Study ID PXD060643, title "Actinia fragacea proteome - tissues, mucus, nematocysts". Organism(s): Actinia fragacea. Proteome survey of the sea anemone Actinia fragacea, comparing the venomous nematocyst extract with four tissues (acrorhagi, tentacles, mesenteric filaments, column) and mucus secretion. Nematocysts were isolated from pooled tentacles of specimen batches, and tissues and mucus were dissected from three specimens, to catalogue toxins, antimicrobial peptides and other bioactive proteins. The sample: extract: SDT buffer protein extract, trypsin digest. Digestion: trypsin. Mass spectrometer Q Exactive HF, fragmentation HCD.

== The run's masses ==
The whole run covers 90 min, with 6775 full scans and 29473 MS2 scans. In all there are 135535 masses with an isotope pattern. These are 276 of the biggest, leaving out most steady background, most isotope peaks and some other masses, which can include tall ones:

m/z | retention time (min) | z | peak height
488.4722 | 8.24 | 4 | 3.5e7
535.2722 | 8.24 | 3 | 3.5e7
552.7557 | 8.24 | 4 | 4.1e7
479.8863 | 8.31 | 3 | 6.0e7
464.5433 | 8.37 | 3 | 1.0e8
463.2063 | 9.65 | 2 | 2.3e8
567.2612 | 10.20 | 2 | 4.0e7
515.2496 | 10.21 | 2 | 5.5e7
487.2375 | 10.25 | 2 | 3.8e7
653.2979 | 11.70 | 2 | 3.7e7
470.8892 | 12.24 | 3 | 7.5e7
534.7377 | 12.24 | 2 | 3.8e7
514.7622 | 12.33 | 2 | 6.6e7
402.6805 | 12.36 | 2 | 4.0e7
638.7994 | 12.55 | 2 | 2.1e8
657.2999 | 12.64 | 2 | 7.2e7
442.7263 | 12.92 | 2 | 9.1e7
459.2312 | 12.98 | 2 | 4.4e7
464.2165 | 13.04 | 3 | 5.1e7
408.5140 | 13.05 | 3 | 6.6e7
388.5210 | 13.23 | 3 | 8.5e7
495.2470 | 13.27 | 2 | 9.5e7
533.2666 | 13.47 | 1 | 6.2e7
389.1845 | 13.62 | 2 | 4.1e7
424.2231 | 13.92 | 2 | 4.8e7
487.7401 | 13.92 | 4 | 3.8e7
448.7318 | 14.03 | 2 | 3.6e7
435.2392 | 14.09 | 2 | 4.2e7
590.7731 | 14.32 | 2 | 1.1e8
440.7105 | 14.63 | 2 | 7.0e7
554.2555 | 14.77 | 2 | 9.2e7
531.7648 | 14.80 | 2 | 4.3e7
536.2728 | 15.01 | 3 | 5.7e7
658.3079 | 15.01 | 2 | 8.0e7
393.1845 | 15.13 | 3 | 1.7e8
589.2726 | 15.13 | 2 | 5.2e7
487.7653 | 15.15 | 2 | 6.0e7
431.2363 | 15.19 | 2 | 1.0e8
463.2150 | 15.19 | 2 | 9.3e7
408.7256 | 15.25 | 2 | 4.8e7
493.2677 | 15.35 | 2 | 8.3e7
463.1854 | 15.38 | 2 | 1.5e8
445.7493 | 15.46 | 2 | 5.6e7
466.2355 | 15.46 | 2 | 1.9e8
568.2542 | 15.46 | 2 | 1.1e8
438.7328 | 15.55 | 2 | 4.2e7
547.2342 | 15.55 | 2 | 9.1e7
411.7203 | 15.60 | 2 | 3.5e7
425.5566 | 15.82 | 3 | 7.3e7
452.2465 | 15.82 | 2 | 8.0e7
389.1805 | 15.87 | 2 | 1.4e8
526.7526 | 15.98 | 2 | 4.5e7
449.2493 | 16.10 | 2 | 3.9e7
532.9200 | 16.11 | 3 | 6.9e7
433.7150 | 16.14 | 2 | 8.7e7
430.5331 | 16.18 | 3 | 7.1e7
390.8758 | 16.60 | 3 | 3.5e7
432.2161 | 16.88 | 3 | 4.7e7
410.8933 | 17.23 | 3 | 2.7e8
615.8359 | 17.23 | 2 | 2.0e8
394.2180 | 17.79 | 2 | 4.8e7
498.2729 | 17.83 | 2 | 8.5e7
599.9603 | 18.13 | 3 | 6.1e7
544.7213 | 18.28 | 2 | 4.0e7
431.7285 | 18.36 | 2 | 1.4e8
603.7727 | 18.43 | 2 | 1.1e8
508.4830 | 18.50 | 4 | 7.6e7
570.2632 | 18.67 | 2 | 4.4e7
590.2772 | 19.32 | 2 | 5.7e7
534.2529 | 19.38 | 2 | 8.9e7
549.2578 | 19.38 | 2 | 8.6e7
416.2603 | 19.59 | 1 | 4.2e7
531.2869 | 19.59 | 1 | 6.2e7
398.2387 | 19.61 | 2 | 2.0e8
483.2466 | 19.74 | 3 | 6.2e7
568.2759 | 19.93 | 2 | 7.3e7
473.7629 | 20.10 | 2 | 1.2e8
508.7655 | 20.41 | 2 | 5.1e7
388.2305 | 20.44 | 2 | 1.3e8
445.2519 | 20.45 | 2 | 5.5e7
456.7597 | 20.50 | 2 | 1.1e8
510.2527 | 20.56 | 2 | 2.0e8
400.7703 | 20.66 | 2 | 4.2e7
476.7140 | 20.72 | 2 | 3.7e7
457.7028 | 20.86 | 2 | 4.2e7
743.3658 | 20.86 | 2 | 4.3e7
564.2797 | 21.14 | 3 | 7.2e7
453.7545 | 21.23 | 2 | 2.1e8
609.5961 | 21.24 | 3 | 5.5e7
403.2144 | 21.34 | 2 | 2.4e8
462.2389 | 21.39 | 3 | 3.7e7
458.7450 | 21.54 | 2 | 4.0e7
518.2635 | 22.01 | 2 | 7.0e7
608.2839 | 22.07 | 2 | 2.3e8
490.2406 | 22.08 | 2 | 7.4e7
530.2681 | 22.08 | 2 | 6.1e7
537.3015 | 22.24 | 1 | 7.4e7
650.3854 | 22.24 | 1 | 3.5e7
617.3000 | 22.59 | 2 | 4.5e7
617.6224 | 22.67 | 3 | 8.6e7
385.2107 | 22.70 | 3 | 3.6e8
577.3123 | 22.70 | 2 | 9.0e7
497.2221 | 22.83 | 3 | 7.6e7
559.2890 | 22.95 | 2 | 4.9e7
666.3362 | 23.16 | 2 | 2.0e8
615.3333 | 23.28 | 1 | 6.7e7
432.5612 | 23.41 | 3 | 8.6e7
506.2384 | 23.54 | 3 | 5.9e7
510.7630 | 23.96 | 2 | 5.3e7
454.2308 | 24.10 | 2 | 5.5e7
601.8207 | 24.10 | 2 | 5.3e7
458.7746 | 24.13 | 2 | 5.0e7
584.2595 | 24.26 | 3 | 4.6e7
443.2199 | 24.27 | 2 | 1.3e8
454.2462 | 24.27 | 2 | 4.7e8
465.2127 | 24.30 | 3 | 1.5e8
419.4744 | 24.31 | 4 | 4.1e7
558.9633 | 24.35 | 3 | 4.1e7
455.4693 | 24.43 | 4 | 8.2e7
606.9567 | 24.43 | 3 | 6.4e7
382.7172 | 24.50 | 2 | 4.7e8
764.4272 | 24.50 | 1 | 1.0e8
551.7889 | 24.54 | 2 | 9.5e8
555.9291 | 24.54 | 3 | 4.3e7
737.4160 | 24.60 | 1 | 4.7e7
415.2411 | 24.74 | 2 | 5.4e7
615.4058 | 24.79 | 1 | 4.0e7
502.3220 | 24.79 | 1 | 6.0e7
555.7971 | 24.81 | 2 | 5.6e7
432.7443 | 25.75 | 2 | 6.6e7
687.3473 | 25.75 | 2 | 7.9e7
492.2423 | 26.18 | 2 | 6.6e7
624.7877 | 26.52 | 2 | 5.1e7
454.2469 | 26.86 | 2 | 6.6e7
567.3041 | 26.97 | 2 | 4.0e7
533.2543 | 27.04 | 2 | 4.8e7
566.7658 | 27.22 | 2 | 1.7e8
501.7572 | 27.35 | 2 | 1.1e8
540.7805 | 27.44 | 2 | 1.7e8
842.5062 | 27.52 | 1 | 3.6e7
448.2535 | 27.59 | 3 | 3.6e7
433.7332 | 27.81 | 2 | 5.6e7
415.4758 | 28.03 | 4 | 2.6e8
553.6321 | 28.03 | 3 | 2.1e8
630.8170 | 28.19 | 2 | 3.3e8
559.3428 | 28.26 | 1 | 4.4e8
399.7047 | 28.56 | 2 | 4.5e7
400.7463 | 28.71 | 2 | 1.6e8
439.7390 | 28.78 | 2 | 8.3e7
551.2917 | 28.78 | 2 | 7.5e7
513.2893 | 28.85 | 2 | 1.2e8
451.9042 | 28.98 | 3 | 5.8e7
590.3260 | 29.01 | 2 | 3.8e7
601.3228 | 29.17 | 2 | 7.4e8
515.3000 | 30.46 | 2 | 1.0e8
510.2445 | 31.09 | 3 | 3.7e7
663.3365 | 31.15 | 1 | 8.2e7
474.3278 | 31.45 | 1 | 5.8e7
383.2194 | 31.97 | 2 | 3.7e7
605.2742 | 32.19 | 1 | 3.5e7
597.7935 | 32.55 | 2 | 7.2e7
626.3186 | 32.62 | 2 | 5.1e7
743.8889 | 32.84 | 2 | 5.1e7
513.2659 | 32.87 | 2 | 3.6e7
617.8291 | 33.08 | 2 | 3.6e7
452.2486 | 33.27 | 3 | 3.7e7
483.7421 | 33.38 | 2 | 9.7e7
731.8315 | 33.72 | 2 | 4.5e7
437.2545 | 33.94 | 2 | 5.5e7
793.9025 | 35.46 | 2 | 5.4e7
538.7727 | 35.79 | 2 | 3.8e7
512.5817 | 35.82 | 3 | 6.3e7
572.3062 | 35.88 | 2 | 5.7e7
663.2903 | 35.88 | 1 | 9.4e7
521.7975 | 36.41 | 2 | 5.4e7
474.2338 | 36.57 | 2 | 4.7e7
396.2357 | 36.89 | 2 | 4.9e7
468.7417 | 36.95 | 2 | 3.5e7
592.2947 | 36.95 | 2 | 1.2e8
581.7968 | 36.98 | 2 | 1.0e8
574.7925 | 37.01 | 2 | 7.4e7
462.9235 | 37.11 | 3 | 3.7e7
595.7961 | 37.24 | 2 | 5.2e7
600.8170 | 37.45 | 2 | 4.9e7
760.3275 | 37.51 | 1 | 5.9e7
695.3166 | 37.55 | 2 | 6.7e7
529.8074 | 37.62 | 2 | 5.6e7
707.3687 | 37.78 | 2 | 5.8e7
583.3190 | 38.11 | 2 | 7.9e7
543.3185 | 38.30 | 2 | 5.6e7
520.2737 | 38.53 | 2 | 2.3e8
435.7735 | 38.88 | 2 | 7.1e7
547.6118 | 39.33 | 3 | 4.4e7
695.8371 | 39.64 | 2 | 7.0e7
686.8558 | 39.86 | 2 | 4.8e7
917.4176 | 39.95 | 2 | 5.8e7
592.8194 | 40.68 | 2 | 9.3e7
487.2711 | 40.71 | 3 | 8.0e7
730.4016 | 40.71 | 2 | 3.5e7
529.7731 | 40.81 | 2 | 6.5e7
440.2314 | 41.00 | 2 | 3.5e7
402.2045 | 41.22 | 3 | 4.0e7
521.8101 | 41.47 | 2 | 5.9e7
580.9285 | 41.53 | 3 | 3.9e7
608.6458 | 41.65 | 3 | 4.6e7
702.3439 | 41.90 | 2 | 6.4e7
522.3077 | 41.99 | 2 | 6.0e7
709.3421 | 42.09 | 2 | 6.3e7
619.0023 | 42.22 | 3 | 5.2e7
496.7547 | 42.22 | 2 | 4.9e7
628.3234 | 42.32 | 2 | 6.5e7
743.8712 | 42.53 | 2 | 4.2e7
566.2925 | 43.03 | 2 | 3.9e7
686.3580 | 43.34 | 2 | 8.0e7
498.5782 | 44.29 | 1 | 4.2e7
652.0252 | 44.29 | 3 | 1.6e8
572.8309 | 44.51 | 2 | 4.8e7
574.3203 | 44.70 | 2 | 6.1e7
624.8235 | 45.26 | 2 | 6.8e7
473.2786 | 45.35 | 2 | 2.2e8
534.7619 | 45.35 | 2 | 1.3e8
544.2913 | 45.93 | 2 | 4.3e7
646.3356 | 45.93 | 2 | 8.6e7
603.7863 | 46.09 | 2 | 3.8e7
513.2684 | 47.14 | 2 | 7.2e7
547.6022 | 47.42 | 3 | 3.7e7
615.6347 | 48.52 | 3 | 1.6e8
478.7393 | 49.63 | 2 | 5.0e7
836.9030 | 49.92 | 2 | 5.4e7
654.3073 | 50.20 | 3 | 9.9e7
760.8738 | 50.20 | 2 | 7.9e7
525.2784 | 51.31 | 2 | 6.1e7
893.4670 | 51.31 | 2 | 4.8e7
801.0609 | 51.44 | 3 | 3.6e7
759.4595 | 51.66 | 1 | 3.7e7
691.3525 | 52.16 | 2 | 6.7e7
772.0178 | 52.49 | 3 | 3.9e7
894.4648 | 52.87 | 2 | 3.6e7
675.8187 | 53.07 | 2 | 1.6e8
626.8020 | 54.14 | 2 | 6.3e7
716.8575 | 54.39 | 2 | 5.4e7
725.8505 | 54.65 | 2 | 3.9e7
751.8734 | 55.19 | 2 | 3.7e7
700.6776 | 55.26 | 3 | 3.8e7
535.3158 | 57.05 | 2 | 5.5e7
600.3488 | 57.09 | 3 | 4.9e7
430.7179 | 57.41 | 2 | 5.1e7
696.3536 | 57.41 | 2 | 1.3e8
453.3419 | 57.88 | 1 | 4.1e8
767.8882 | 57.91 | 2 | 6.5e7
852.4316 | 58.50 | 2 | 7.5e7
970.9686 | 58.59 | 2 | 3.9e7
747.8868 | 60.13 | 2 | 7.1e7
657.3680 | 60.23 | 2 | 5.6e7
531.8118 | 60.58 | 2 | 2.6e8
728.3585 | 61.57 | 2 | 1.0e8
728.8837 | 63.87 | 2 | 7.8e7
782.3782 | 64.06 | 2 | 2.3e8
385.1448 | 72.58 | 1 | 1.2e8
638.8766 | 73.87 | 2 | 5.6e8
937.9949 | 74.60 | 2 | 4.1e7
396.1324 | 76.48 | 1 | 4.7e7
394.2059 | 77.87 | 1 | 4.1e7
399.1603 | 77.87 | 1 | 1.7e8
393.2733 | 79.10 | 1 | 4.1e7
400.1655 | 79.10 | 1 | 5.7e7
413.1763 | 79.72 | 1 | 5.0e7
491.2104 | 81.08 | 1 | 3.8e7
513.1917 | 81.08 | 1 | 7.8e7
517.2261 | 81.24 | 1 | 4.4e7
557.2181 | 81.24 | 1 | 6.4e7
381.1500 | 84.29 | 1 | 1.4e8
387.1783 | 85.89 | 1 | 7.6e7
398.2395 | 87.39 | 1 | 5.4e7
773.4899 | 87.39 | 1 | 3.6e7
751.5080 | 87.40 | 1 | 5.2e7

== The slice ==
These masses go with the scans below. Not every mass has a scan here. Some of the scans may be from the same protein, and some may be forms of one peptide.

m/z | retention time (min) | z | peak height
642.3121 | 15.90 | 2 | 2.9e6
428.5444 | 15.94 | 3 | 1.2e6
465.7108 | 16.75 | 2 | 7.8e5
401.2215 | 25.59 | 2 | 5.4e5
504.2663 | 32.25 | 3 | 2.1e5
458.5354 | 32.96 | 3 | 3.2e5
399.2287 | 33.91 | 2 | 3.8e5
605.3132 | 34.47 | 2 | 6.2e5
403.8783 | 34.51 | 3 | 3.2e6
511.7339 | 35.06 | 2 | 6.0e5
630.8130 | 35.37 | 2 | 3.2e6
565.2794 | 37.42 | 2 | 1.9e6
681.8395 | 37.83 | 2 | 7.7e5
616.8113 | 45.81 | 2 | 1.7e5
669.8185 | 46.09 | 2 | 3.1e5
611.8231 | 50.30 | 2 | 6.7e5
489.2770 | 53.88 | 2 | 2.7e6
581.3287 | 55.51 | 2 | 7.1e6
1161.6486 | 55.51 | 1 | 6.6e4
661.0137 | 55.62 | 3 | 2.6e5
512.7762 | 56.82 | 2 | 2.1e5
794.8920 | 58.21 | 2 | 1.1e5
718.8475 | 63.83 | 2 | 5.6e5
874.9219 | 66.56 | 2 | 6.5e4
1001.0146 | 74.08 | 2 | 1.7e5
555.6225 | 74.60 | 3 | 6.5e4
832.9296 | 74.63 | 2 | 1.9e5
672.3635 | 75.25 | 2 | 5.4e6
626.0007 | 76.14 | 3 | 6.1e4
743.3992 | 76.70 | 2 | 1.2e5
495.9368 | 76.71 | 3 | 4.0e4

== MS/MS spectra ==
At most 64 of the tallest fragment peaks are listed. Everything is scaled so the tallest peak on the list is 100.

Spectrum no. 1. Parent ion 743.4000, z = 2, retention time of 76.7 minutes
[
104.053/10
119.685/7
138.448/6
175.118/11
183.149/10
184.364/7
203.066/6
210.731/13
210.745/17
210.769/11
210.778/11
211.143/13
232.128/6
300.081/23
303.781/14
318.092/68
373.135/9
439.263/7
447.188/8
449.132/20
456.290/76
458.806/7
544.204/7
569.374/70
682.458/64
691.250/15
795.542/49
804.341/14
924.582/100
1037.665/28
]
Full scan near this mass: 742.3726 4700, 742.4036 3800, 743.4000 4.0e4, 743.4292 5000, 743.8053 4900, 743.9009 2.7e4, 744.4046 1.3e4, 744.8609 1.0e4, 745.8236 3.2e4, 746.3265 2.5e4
Peptide call: DSDMLELLLPAIR
Confidence: almost certain
Other possibilities: -
Fragment matches:
mz,ion
104.053,immonium M
175.118,y1
183.149,LP-CO internal
203.066,b2
211.143,LP internal
300.081,b3-H2O
318.092,b3
439.263,y4-NH3
447.188,SDML internal
449.132,b4
456.290,y4
544.204,b5-H2O
569.374,y5
682.458,y6
795.542,y7
804.341,b7
924.582,y8
1037.665,y9

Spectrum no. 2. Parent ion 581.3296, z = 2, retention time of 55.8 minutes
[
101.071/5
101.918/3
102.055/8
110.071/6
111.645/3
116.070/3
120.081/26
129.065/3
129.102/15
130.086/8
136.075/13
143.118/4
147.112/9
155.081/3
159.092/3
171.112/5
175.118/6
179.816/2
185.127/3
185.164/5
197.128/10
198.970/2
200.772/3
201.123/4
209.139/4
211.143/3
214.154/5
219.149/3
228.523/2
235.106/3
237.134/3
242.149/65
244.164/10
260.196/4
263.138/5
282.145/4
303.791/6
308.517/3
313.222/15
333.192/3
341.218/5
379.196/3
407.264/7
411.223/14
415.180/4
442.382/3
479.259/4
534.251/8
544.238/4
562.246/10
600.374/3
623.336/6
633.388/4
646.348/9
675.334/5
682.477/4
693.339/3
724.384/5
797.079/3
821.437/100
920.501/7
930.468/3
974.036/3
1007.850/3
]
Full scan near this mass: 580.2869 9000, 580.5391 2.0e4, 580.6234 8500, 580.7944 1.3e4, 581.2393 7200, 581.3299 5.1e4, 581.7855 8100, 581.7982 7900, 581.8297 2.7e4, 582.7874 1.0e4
Peptide call: AGLVPTTDFLK
Confidence: almost certain
Other possibilities: -
Fragment matches:
mz,ion
101.071,a2
120.081,immonium F
129.065,b2
129.102,y1-H2O
130.086,y1-NH3
143.118,GL-CO internal
147.112,y1
171.112,GL internal
197.128,VP internal
214.154,a3
242.149,b3
260.196,y2
313.222,a4
341.218,b4
407.264,y3
411.223,y7++
415.180,PTTD internal
562.246,PTTDF internal
623.336,y5
675.334,PTTDFL internal
724.384,y6
821.437,y7
920.501,y8

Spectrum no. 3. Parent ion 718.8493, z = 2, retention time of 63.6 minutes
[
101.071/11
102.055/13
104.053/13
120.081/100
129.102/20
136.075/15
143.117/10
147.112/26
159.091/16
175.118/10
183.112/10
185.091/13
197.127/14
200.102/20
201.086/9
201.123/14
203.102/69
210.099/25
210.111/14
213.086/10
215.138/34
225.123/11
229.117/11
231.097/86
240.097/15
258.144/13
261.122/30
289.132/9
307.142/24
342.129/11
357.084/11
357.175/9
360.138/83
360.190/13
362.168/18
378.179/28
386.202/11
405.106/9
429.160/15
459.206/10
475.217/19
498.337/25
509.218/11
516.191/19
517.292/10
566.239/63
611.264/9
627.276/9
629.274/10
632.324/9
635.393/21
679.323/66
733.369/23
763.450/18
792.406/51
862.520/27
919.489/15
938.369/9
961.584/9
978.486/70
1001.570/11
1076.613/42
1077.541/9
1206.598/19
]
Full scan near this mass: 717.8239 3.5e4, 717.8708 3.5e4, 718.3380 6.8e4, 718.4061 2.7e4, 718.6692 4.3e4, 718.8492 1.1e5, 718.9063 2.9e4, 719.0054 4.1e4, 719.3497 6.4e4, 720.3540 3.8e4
Peptide call: TEEVWLLGMAC[+57.0215]K
Confidence: more likely than not
Other possibilities: -
Fragment matches:
mz,ion
102.055,immonium E
104.053,immonium M
129.102,y1-H2O
147.112,y1
159.091,immonium W
201.123,EV-CO internal
203.102,a2
213.086,b2-H2O
229.117,EV internal
231.097,b2
289.132,y2-H2O
307.142,y2
342.129,b3-H2O
360.138,b3
378.179,y3
459.206,b4
509.218,y4
566.239,y5
627.276,b5-H2O
679.323,y6
792.406,y7
978.486,y8
1206.598,y10

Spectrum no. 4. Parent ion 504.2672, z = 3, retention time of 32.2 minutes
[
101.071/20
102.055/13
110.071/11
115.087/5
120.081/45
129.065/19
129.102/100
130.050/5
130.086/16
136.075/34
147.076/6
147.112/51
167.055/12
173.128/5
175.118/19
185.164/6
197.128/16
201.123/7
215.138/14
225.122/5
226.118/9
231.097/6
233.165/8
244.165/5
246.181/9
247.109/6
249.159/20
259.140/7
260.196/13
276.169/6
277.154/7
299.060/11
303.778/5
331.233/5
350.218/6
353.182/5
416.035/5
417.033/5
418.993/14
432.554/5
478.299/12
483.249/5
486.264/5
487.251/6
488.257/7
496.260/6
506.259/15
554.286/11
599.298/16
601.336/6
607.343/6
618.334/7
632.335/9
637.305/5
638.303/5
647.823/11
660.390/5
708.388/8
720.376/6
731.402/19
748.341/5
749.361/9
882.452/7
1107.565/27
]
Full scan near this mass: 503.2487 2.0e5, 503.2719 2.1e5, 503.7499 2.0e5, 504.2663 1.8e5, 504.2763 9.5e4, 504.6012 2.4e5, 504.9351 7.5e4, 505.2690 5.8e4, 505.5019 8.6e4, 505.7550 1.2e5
Peptide call: AGFKPQSSTEFAIK
Confidence: almost certain
Other possibilities: -
Fragment matches:
mz,ion
101.071,a2
102.055,immonium E
120.081,immonium F
129.065,b2
129.102,y1-H2O
130.086,y1-NH3
147.112,y1
260.196,y2
331.233,y3
478.299,y4
554.286,y10++
607.343,y5
618.334,y11++
708.388,y6
720.376,y13++
882.452,y8
1107.565,y10

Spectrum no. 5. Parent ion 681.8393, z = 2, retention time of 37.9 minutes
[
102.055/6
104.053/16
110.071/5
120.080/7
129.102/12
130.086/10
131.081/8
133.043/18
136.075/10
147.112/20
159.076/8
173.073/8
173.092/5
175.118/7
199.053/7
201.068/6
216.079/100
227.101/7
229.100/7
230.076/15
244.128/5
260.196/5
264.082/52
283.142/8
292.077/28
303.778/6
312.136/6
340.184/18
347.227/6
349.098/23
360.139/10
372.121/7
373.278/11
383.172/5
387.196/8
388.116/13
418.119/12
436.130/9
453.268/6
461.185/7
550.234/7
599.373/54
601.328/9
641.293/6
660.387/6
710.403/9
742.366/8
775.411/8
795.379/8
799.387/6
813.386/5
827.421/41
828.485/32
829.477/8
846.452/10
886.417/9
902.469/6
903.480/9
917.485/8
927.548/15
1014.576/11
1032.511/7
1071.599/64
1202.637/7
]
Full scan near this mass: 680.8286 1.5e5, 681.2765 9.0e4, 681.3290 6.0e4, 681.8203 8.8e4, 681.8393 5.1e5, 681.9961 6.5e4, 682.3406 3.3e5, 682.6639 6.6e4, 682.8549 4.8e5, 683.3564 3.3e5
Peptide call: no reliable match

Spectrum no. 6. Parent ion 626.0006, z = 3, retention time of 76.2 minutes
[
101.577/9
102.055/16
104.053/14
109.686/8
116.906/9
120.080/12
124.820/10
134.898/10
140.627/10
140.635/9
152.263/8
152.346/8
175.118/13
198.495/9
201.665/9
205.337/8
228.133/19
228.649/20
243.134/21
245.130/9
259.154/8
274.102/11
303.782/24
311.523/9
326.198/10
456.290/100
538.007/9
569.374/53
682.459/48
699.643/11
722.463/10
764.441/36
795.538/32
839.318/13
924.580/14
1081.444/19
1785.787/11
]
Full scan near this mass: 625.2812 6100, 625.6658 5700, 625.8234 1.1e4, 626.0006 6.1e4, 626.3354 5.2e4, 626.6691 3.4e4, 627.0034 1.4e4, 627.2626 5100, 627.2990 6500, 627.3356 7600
Compared with scan 1, this peptide measures about 390.19 Da heavier. Recurring here: that scan's y1, y4, y5, y6, y7 and y8. Shifted by that mass: that scan's b4 to 839.318 (b7 here).
Peptide call: VQYDSDMLELLLPAIR
Confidence: almost certain
Other possibilities: -
Fragment matches:
mz,ion
102.055,immonium E
104.053,immonium M
175.118,y1
228.133,b2
228.649,y4++
243.134,LE internal
245.130,ML internal
456.290,y4
569.374,y5
682.459,y6
795.538,y7
839.318,b7
924.580,y8
1081.444,b9

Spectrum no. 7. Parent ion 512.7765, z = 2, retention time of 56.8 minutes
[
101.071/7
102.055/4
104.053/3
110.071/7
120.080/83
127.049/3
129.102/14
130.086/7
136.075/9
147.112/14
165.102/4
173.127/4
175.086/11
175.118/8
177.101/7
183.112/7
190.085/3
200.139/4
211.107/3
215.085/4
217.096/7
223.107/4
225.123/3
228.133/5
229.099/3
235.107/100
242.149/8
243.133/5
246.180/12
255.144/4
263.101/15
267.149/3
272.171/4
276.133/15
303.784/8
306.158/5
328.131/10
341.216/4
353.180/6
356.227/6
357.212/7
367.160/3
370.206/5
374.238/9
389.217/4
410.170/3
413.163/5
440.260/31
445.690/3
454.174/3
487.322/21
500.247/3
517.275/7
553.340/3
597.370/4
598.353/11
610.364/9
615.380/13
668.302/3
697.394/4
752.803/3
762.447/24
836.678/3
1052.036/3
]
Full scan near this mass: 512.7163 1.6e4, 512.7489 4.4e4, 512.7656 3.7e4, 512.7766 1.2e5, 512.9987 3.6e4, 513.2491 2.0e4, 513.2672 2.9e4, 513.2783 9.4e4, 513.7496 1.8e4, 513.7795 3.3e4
Peptide call: DFFQLQVK
Confidence: almost certain
Other possibilities: -
Fragment matches:
mz,ion
101.071,immonium Q
120.080,immonium F
129.102,y1-H2O
130.086,y1-NH3
147.112,y1
200.139,QV-CO internal
228.133,QV internal
235.107,a2
242.149,QL internal
246.180,y2
263.101,b2
276.133,FQ internal
341.216,LQV internal
356.227,y3-H2O
357.212,y3-NH3
370.206,QLQ internal
374.238,y3
389.217,FQL internal
410.170,b3
487.322,y4
517.275,FQLQ internal
598.353,y5-NH3
615.380,y5
762.447,y6

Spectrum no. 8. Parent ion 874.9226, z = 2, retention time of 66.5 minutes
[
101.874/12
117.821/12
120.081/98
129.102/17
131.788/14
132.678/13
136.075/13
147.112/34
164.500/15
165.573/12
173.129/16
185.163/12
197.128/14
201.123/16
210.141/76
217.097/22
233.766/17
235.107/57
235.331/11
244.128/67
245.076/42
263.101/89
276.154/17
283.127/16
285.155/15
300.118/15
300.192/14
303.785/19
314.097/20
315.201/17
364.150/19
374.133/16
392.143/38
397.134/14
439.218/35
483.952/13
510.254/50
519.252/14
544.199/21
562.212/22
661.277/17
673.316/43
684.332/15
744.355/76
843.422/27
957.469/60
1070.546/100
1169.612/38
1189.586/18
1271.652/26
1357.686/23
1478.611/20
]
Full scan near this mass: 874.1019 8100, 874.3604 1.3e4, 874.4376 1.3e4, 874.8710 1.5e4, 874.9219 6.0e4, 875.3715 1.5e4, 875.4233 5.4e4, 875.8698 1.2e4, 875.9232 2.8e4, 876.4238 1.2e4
Peptide call: FDESTVLNVAYAYEK
Confidence: almost certain
Other possibilities: -
Fragment matches:
mz,ion
120.081,immonium F
129.102,y1-H2O
136.075,immonium Y
147.112,y1
173.129,TV-CO internal
201.123,TV internal
235.107,a2
245.076,DE internal
263.101,b2
276.154,y2
285.155,NVA internal
364.150,a3
374.133,b3-H2O
392.143,b3
439.218,y3
510.254,y4
562.212,b5-H2O
661.277,b6-H2O
673.316,y5
744.355,y6
843.422,y7
957.469,y8
1070.546,y9
1169.612,y10
1357.686,y12

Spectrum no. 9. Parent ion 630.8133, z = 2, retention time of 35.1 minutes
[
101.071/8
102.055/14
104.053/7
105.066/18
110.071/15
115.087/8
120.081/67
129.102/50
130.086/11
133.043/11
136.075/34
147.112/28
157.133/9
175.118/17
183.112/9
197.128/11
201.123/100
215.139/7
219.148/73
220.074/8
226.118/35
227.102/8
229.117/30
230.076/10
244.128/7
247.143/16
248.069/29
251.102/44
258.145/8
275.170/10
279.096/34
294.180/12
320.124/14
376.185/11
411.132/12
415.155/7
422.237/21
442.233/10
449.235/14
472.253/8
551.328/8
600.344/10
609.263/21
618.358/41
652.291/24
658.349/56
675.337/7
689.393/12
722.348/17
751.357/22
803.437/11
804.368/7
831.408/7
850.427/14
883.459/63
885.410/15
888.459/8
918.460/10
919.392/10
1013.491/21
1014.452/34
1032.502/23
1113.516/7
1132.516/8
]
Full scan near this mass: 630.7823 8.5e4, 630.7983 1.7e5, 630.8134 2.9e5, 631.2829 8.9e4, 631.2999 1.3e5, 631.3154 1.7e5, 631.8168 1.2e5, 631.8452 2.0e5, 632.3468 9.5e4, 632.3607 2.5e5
Peptide call: DINDNAPVFQK
Confidence: almost certain
Other possibilities: -
Fragment matches:
mz,ion
101.071,immonium Q
120.081,immonium F
129.102,y1-H2O
130.086,y1-NH3
147.112,y1
201.123,a2
229.117,b2
258.145,y2-NH3
275.170,y2
415.155,NDNA internal
422.237,y3
472.253,PVFQ internal
618.358,y5
689.393,y6
803.437,y7
918.460,y8
1032.502,y9

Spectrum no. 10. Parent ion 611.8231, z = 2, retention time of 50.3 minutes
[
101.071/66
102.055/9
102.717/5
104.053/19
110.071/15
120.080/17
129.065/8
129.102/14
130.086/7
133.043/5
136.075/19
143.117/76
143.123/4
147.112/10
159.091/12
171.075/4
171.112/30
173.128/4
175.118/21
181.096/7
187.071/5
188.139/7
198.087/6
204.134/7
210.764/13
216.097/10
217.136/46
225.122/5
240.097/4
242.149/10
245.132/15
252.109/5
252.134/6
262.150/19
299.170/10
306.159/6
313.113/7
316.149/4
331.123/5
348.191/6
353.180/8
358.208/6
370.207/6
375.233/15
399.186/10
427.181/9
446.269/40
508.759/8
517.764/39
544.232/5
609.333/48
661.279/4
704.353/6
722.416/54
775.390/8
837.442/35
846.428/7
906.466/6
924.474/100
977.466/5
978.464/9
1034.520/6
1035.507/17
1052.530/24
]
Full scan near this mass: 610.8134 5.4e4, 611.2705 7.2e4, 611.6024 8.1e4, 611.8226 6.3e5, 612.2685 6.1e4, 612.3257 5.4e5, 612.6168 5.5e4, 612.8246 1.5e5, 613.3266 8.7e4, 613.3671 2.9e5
Peptide call: GLQSDLYALSR
Confidence: almost certain
Other possibilities: -
Fragment matches:
mz,ion
101.071,immonium Q
136.075,immonium Y
143.117,a2
171.112,b2
175.118,y1
198.087,QS-H2O internal
216.097,QS internal
242.149,LQ internal
262.150,y2
299.170,b3
313.113,QSD-H2O internal
316.149,SDL internal
331.123,QSD internal
348.191,LYA internal
358.208,y3-NH3
375.233,y3
446.269,y4
517.764,y9-H2O++
609.333,y5
722.416,y6
837.442,y7
906.466,y8-H2O
924.474,y8
1034.520,y9-H2O
1035.507,y9-NH3
1052.530,y9

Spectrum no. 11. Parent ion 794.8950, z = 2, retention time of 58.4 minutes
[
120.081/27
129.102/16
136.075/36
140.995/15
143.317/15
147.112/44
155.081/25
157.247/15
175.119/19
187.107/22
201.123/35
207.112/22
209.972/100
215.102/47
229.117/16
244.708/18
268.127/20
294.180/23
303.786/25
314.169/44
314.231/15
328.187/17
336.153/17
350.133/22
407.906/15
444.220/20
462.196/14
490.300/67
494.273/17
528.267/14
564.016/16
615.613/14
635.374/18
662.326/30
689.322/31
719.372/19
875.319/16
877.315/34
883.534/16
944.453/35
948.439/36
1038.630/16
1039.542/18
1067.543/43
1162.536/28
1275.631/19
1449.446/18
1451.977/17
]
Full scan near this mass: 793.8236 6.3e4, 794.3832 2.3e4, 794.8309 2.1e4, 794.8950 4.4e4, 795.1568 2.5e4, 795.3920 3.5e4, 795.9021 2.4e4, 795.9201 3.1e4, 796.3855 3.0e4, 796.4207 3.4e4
Peptide call: VDVLDVNDNDPVFK
Confidence: almost certain
Other possibilities: -
Fragment matches:
mz,ion
120.081,immonium F
129.102,y1-H2O
147.112,y1
187.107,a2
215.102,b2
294.180,y2
314.169,b3
328.187,DVL internal
490.300,y4
719.372,y6
948.439,y8
1162.536,y10

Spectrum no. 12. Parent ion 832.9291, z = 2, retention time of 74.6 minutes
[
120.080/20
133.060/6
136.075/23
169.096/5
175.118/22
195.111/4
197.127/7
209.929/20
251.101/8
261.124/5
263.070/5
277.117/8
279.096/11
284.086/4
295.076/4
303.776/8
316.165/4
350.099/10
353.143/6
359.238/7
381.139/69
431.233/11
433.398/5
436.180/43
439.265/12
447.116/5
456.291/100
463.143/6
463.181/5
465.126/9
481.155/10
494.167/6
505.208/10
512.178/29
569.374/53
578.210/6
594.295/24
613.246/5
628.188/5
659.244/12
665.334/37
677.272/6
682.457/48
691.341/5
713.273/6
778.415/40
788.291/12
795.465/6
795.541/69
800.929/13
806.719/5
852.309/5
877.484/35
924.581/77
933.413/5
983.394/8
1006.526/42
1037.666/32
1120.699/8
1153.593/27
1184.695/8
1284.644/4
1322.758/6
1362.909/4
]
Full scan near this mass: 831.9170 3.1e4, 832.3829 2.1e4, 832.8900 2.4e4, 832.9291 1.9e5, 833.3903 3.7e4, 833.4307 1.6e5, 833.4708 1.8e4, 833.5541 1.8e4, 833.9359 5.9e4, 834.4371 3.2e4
Relative to scan 1, the neutral mass is about 179.06 Da heavier. Recurring here: scan 1's y1, y4, y5, y6, y7, y8 and y9. Moved by the same mass: that scan's b4 to 628.188 (b5 here), b7 to 983.394 (b8 here).
Peptide call: YDSDM[+15.9949]LELLLPAIR
Confidence: almost certain
Other possibilities: -
Fragment matches:
mz,ion
136.075,immonium Y
169.096,PA internal
175.118,y1
251.101,a2
261.124,M[+15.9949]L internal
263.070,DM[+15.9949] internal
279.096,b2
350.099,SDM[+15.9949] internal
359.238,y3
439.265,y4-NH3
456.291,y4
463.143,b4-H2O
463.181,SDM[+15.9949]L internal
465.126,DSDM[+15.9949] internal
481.155,b4
569.374,y5
628.188,b5
677.272,b6-CH4SO
682.457,y6
795.541,y7
800.929,parent-CH4SO++
852.309,b7-H2O
924.581,y8
983.394,b8
1037.666,y9
1120.699,y10-CH4SO
1184.695,y10
1322.758,y12-CH4SO

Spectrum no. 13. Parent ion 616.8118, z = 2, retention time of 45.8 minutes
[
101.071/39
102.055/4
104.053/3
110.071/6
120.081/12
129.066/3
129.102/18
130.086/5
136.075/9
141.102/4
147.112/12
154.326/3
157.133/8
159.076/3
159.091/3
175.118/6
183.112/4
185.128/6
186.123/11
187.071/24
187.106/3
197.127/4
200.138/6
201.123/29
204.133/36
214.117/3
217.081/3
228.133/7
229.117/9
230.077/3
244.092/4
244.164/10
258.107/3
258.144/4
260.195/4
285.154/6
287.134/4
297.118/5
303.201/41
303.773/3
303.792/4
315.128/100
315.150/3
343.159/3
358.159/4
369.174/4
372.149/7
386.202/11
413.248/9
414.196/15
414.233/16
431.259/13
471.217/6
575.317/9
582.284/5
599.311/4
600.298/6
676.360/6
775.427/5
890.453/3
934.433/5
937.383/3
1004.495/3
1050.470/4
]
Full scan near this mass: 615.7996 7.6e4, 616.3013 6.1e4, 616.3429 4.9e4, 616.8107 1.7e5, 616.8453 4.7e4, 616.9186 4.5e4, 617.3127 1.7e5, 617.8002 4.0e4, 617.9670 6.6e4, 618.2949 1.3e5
Peptide call: DINDVTPSFPK
Confidence: highly likely
Other possibilities: -
Fragment matches:
mz,ion
120.081,immonium F
129.102,y1-H2O
130.086,y1-NH3
147.112,y1
201.123,a2
229.117,b2
244.164,y2
343.159,b3
575.317,y5
676.360,y6
775.427,y7
890.453,y8
1004.495,y9

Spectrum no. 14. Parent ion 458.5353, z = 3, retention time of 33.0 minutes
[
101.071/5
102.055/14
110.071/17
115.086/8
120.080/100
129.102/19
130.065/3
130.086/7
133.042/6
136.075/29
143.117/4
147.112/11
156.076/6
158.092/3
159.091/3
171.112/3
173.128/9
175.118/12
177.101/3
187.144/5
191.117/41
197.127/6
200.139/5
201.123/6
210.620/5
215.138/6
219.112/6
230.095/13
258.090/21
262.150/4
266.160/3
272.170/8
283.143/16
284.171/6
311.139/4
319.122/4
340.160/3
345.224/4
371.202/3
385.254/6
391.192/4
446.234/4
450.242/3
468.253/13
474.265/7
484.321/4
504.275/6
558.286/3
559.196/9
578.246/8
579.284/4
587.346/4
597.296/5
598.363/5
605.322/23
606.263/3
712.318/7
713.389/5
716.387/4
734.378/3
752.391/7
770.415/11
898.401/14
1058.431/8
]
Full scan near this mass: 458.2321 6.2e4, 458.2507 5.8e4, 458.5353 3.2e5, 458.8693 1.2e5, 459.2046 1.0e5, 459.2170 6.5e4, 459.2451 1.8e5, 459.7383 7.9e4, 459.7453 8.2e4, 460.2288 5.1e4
Peptide call: AFPC[+57.0215]WDEPSHK
Confidence: almost certain
Other possibilities: -
Fragment matches:
mz,ion
102.055,immonium E
110.071,immonium H
120.080,immonium F
129.102,y1-H2O
130.086,y1-NH3
133.042,immonium C(cam)
147.112,y1
159.091,immonium W
177.101,y3-H2O++
191.117,a2
219.112,b2
230.095,PC[+57.0215]-CO internal
258.090,PC[+57.0215] internal
266.160,y2-H2O
284.171,y2
371.202,y3
450.242,y4-H2O
468.253,y4
559.196,PC[+57.0215]WD internal
578.246,y9++
579.284,y5-H2O
597.296,y5
712.318,y6
898.401,y7
1058.431,y8

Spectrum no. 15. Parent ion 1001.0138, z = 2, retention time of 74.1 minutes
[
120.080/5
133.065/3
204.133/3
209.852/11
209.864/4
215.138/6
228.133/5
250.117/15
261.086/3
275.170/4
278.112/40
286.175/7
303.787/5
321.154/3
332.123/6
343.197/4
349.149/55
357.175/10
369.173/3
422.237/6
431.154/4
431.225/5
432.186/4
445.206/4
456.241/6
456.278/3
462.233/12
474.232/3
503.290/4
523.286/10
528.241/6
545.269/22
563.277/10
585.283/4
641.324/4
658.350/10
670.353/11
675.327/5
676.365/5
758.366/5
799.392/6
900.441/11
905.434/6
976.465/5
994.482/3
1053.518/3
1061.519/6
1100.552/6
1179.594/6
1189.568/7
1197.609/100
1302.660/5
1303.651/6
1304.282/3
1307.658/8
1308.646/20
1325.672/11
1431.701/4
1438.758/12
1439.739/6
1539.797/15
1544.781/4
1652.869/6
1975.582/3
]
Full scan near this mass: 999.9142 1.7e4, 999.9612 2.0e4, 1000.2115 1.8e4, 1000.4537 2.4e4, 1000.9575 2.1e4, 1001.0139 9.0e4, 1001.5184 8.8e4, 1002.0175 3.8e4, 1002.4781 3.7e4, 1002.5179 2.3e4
Peptide call: NYALTLQPSLTEFTFAGK
Confidence: almost certain
Other possibilities: -
Fragment matches:
mz,ion
120.080,immonium F
204.133,y2
215.138,LT internal
250.117,a2
261.086,b2-NH3
275.170,y3
278.112,b2
286.175,ALT internal
321.154,a3
332.123,b3-NH3
343.197,TLQ internal
349.149,b3
422.237,y4
445.206,b4-NH3
456.278,LTLQ internal
462.233,b4
523.286,y5
545.269,b5-H2O
563.277,b5
658.350,b6-H2O
670.353,y6
675.327,PSLTEF internal
676.365,b6
799.392,y7
900.441,y8
1100.552,y10
1179.594,y11-H2O
1197.609,y11
1307.658,y12-H2O
1308.646,y12-NH3
1325.672,y12
1438.758,y13
1539.797,y14
1652.869,y15

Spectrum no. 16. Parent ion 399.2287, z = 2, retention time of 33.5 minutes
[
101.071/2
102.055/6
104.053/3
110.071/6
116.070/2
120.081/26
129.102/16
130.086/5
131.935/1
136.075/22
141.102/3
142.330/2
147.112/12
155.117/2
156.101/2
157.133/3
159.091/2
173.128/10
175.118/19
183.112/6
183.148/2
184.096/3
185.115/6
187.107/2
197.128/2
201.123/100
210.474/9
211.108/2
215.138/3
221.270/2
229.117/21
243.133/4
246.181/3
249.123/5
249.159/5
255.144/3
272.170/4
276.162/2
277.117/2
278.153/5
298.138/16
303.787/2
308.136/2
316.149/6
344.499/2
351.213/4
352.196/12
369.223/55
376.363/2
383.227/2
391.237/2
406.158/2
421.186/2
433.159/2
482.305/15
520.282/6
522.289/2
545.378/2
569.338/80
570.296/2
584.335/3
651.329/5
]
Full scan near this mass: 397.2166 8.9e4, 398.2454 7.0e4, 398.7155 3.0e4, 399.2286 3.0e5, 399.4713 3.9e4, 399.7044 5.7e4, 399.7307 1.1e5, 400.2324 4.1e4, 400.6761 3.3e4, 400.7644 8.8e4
Peptide call: DLSLPPR
Confidence: almost certain
Other possibilities: -
Fragment matches:
mz,ion
175.118,y1
201.123,a2
211.108,b2-H2O
229.117,b2
255.144,y2-NH3
272.170,y2
298.138,b3-H2O
316.149,b3
351.213,y3-H2O
352.196,y3-NH3
369.223,y3
482.305,y4
569.338,y5

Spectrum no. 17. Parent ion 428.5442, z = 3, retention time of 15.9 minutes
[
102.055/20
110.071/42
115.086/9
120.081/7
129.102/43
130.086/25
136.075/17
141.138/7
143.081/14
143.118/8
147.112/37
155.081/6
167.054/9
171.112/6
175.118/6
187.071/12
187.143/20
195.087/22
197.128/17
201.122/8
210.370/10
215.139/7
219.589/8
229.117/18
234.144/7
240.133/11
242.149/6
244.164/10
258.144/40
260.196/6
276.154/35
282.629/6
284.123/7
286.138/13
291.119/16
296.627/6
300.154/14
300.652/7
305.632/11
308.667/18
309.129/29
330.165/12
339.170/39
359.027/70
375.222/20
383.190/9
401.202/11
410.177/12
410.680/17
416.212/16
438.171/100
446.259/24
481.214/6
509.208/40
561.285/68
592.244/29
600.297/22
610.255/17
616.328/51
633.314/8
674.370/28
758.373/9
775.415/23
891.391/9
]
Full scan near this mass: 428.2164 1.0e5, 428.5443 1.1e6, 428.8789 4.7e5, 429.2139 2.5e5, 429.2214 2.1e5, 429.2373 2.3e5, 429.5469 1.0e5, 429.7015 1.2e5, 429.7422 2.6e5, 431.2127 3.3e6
Peptide call: HGNEATLDAVEK
Confidence: almost certain
Other possibilities: -
Fragment matches:
mz,ion
102.055,immonium E
110.071,immonium H
129.102,y1-H2O
130.086,y1-NH3
143.118,AV-CO internal
147.112,y1
171.112,AV internal
187.071,DA internal
187.143,TL-CO internal
195.087,b2
197.128,TL-H2O internal
201.122,LD-CO internal
215.139,TL internal
219.589,b4++
229.117,LD internal
258.144,y2-H2O
276.154,y2
286.138,DAV internal
291.119,b3-H2O
296.627,b6-H2O++
300.154,LDA internal
305.632,b6++
309.129,b3
330.165,TLD internal
375.222,y3
401.202,ATLD internal
410.177,a4
410.680,b8-H2O++
438.171,b4
446.259,y4
481.214,a5
509.208,b5
561.285,y5
592.244,b6-H2O
610.255,b6
674.370,y6
775.415,y7
891.391,b9-H2O

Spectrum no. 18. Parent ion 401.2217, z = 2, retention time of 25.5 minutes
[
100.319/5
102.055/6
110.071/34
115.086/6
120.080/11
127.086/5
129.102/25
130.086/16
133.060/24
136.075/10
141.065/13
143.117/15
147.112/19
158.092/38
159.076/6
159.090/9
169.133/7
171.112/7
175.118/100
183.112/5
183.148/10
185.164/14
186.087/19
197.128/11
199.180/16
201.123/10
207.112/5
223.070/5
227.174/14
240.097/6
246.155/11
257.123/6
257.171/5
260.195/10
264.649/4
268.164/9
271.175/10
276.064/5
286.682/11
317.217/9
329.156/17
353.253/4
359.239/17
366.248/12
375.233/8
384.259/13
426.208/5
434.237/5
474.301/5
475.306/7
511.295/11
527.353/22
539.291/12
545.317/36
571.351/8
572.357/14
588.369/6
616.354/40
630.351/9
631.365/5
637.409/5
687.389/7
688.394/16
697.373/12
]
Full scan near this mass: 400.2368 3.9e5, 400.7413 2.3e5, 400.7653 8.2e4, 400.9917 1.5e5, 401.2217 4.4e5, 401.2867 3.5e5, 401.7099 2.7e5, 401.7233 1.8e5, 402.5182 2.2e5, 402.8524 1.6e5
Peptide call: NAAWLAR
Confidence: almost certain
Other possibilities: -
Fragment matches:
mz,ion
158.092,a2
159.090,immonium W
175.118,y1
186.087,b2
240.097,b3-NH3
246.155,y2
257.123,b3
264.649,y4-NH3++
359.239,y3
545.317,y4
616.354,y5
687.389,y6

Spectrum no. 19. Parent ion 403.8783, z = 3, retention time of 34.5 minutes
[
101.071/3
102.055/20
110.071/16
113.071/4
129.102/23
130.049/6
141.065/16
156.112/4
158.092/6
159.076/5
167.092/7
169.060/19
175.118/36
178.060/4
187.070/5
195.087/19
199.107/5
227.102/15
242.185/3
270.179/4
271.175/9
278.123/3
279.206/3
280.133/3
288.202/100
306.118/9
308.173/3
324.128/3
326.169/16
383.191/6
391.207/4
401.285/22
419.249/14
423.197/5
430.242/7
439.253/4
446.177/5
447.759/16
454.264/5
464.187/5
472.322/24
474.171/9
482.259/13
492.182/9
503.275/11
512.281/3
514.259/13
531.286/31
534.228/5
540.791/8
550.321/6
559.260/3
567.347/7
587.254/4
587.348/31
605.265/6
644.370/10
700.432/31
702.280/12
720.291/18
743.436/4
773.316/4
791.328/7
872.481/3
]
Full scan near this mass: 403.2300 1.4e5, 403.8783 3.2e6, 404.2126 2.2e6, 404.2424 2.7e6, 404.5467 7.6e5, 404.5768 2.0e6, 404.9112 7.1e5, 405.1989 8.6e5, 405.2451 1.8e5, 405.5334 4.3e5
Peptide call: EGEGHLDALLR
Confidence: almost certain
Other possibilities: -
Fragment matches:
mz,ion
102.055,a1
110.071,immonium H
158.092,y1-NH3
159.076,a2
167.092,GH-CO internal
169.060,b2-H2O
175.118,y1
187.070,b2
195.087,GH internal
271.175,y2-NH3
288.202,y2
306.118,EGH-H2O internal
308.173,GHL internal
324.128,EGH internal
401.285,y3
419.249,y7++
423.197,GHLD internal
447.759,y8++
472.322,y4
492.182,b5-H2O
503.275,y9-H2O++
512.281,y9++
540.791,y10++
587.348,y5
605.265,b6-H2O
700.432,y6
720.291,b7-H2O
791.328,b8-H2O
Apparently also in the isolation window: LKPEVLQDLR [z=3] - b2 242.185, y4 531.286, b5 567.347, y5 644.370, y6 743.436, y7 872.481

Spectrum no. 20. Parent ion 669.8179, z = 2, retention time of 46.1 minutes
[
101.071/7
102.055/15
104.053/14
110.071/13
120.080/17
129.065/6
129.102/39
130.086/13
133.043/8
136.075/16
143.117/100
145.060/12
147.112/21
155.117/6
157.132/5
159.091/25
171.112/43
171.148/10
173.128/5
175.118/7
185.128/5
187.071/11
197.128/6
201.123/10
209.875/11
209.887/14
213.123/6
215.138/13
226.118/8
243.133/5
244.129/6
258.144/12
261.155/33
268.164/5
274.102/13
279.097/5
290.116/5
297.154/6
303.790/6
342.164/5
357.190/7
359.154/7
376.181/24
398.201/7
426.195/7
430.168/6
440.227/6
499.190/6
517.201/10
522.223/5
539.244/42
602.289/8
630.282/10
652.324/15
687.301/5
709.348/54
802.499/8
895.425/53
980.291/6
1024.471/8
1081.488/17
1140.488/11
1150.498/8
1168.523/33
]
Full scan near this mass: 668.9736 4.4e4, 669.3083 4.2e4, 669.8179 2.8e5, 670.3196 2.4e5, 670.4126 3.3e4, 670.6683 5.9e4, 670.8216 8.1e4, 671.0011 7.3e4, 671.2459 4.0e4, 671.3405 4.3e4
Peptide call: GLSGEWGIYDNK
Confidence: almost certain
Other possibilities: -
Fragment matches:
mz,ion
102.055,immonium E
129.102,y1-H2O
130.086,y1-NH3
136.075,immonium Y
143.117,a2
145.060,SG internal
147.112,y1
159.091,immonium W
171.112,b2
173.128,LS-CO internal
187.071,GE internal
201.123,LS internal
244.129,y2-NH3
258.144,b3
261.155,y2
274.102,SGE internal
279.097,YD internal
297.154,b4-H2O
357.190,WGI internal
359.154,y3-NH3
376.181,y3
426.195,b5-H2O
430.168,GEWG internal
522.223,y4-NH3
539.244,y4
602.289,a6
630.282,b6
652.324,y5
687.301,b7
709.348,y6
895.425,y7
1024.471,y8
1081.488,y9
1168.523,y10

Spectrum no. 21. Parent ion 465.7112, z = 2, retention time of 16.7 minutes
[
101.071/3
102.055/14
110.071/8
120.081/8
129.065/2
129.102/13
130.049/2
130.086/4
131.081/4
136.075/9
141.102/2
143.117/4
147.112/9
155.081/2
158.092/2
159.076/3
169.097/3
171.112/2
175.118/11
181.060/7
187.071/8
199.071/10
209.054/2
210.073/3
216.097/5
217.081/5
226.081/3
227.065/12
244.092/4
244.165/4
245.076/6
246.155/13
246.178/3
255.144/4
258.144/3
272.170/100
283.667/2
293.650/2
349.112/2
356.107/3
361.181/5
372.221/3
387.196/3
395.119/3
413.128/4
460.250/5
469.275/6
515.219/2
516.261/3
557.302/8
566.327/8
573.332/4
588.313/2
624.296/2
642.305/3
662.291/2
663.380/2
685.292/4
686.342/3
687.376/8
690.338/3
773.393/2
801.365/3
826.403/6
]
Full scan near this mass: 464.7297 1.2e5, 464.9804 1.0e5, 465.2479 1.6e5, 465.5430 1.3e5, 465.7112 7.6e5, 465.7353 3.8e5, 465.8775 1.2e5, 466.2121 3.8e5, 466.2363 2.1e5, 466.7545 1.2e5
Peptide call: EDEGLDPR
Confidence: almost certain
Other possibilities: -
Fragment matches:
mz,ion
102.055,a1
143.117,GL-CO internal
158.092,y1-NH3
159.076,EG-CO internal
171.112,GL internal
175.118,y1
187.071,EG internal
217.081,a2
227.065,b2-H2O
245.076,b2
255.144,y2-NH3
272.170,y2
356.107,b3-H2O
387.196,y3
413.128,b4-H2O
557.302,y5
686.342,y6
801.365,y7

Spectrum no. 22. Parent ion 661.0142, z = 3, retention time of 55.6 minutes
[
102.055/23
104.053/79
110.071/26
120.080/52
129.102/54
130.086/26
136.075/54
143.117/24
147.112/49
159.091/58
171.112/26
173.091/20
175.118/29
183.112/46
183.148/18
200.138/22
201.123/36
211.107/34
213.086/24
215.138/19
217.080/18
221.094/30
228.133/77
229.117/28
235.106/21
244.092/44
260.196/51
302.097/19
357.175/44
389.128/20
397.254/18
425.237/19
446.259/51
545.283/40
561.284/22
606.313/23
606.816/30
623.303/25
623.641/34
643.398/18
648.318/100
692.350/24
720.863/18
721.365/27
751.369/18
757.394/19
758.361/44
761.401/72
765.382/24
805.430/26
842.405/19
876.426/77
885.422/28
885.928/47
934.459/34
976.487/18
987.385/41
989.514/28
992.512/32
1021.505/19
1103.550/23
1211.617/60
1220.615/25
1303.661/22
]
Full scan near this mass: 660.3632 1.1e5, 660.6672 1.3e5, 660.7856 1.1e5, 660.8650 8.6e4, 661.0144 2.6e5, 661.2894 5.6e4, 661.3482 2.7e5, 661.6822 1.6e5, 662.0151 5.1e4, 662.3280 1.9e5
Peptide call: LNEIAHSLNLDLSDGELK
Confidence: almost certain
Other possibilities: -
Fragment matches:
mz,ion
102.055,immonium E
110.071,immonium H
129.102,y1-H2O
130.086,y1-NH3
147.112,y1
200.138,a2
211.107,b2-NH3
228.133,b2
260.196,y2
302.097,DGE internal
357.175,b3
389.128,SDGE internal
446.259,y4
561.284,y5
648.318,y6
720.863,y13++
721.365,y13++ isotope
761.401,y7
765.382,b7
876.426,y8
934.459,y17++
989.514,y9
992.512,b9
1103.550,y10
1220.615,b11
1303.661,y12

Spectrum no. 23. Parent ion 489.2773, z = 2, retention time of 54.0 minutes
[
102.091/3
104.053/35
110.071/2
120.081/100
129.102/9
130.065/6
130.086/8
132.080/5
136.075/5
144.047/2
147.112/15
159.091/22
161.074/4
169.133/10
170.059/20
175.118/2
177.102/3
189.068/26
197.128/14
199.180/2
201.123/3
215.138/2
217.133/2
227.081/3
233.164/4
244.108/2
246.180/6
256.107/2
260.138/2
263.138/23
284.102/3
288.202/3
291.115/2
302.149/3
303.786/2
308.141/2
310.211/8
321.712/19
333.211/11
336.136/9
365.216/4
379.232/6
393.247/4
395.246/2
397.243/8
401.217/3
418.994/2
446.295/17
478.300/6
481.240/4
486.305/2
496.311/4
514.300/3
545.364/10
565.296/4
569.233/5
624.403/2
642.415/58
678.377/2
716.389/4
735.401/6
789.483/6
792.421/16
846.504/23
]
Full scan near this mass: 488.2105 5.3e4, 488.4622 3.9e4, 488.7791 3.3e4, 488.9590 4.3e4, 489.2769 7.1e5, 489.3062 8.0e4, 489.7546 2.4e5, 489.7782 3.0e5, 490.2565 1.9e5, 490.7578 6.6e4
Peptide call: MGFPVLSVK
Confidence: almost certain
Other possibilities: -
Fragment matches:
mz,ion
104.053,immonium M
120.081,immonium F
129.102,y1-H2O
130.086,y1-NH3
147.112,y1
161.074,a2
169.133,PV-CO internal
189.068,b2
197.128,PV internal
201.123,LS internal
215.138,y4-NH3++
246.180,y2
302.149,GFP internal
308.141,a3
310.211,PVL internal
321.712,y6++
333.211,y3
336.136,b3
395.246,y7++
397.243,PVLS internal
401.217,GFPV internal
446.295,y4
496.311,PVLSV internal
545.364,y5
624.403,y6-H2O
642.415,y6
789.483,y7
846.504,y8

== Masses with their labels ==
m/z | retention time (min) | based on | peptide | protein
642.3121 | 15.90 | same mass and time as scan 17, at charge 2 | HGNEATLDAVEK | Aminopeptidase (A0A6P8J852)
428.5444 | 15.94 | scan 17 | HGNEATLDAVEK | Aminopeptidase (A0A6P8J852)
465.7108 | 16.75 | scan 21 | EDEGLDPR | Uncharacterized protein LOC116298327 (A0A6P8ICA5)
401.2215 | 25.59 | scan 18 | NAAWLAR | Aminopeptidase (A0A6P8J852)
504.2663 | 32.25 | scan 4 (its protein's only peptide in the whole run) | AGFKPQSSTEFAIK | Nuclear pore complex protein Nup214-like isoform X1 (A0A6P8I8Y9) (rests on one peptide)
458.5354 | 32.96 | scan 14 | AFPC[+57.0215]WDEPSHK | Aminopeptidase (A0A6P8J852)
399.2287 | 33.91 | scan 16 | DLSLPPR | Aminopeptidase (A0A6P8J852)
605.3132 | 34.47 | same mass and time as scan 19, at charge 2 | EGEGHLDALLR | Aminopeptidase (A0A6P8J852)
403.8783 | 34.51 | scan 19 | EGEGHLDALLR | Aminopeptidase (A0A6P8J852)
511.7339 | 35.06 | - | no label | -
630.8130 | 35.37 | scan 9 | DINDNAPVFQK | Protocadherin Fat 4-like (A0A6P8HBT4)
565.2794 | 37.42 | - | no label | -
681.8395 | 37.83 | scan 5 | no label | -
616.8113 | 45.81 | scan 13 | DINDVTPSFPK | Protocadherin Fat 4-like (A0A6P8HBT4)
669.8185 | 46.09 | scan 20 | GLSGEWGIYDNK | Uncharacterized protein LOC116305772 (A0A6P8J095)
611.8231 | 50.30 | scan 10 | GLQSDLYALSR | Aminopeptidase (A0A6P8J852)
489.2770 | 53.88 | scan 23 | MGFPVLSVK | Aminopeptidase (A0A6P8J852)
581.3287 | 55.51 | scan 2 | AGLVPTTDFLK | Aminopeptidase (A0A6P8J852)
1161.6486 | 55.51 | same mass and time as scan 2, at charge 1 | AGLVPTTDFLK | Aminopeptidase (A0A6P8J852)
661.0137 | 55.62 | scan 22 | LNEIAHSLNLDLSDGELK | Uncharacterized protein LOC116298327 (A0A6P8ICA5)
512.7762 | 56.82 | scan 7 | DFFQLQVK | Protocadherin Fat 4-like (A0A6P8HBT4)
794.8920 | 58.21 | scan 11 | VDVLDVNDNDPVFK | Protocadherin Fat 4-like (A0A6P8HBT4)
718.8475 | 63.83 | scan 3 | TEEVWLLGMAC[+57.0215]K (uncertain) | -
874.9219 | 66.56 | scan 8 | FDESTVLNVAYAYEK | Uncharacterized protein LOC116298327 (A0A6P8ICA5)
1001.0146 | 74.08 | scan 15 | NYALTLQPSLTEFTFAGK | Aminopeptidase (A0A6P8J852)
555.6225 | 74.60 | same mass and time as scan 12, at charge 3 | YDSDM[+15.9949]LELLLPAIR | Aminopeptidase (A0A6P8J852)
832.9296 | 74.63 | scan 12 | YDSDM[+15.9949]LELLLPAIR | Aminopeptidase (A0A6P8J852)
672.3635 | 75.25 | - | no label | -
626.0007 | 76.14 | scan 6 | VQYDSDMLELLLPAIR | Aminopeptidase (A0A6P8J852)
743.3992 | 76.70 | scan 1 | DSDMLELLLPAIR | Aminopeptidase (A0A6P8J852)
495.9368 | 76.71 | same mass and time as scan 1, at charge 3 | DSDMLELLLPAIR | Aminopeptidase (A0A6P8J852)

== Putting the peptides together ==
- Scans 1, 2, 6, 10, 12, 14, 15, 16, 17, 18, 19 and 23: 12 peptides of Aminopeptidase (LOC116307796, A0A6P8J852, Actinia tenebrosa). These scans cover residues 62-79, 185-195, 499-507, 588-610, 614-635, 693-703, 751-762 and 890-896 of its 910 residues.
- Scans 7, 9, 11 and 13: 4 peptides of Protocadherin Fat 4-like (LOC116287419, A0A6P8HBT4, Actinia tenebrosa). These scans cover residues 127-137, 1720-1730, 2004-2011 and 2446-2459 of its 3196 residues.
- Scans 8, 21 and 22: 3 peptides of Uncharacterized protein LOC116298327 (LOC116298327, A0A6P8ICA5, Actinia tenebrosa). These scans cover residues 25-42, 266-273 and 501-515 of its 520 residues.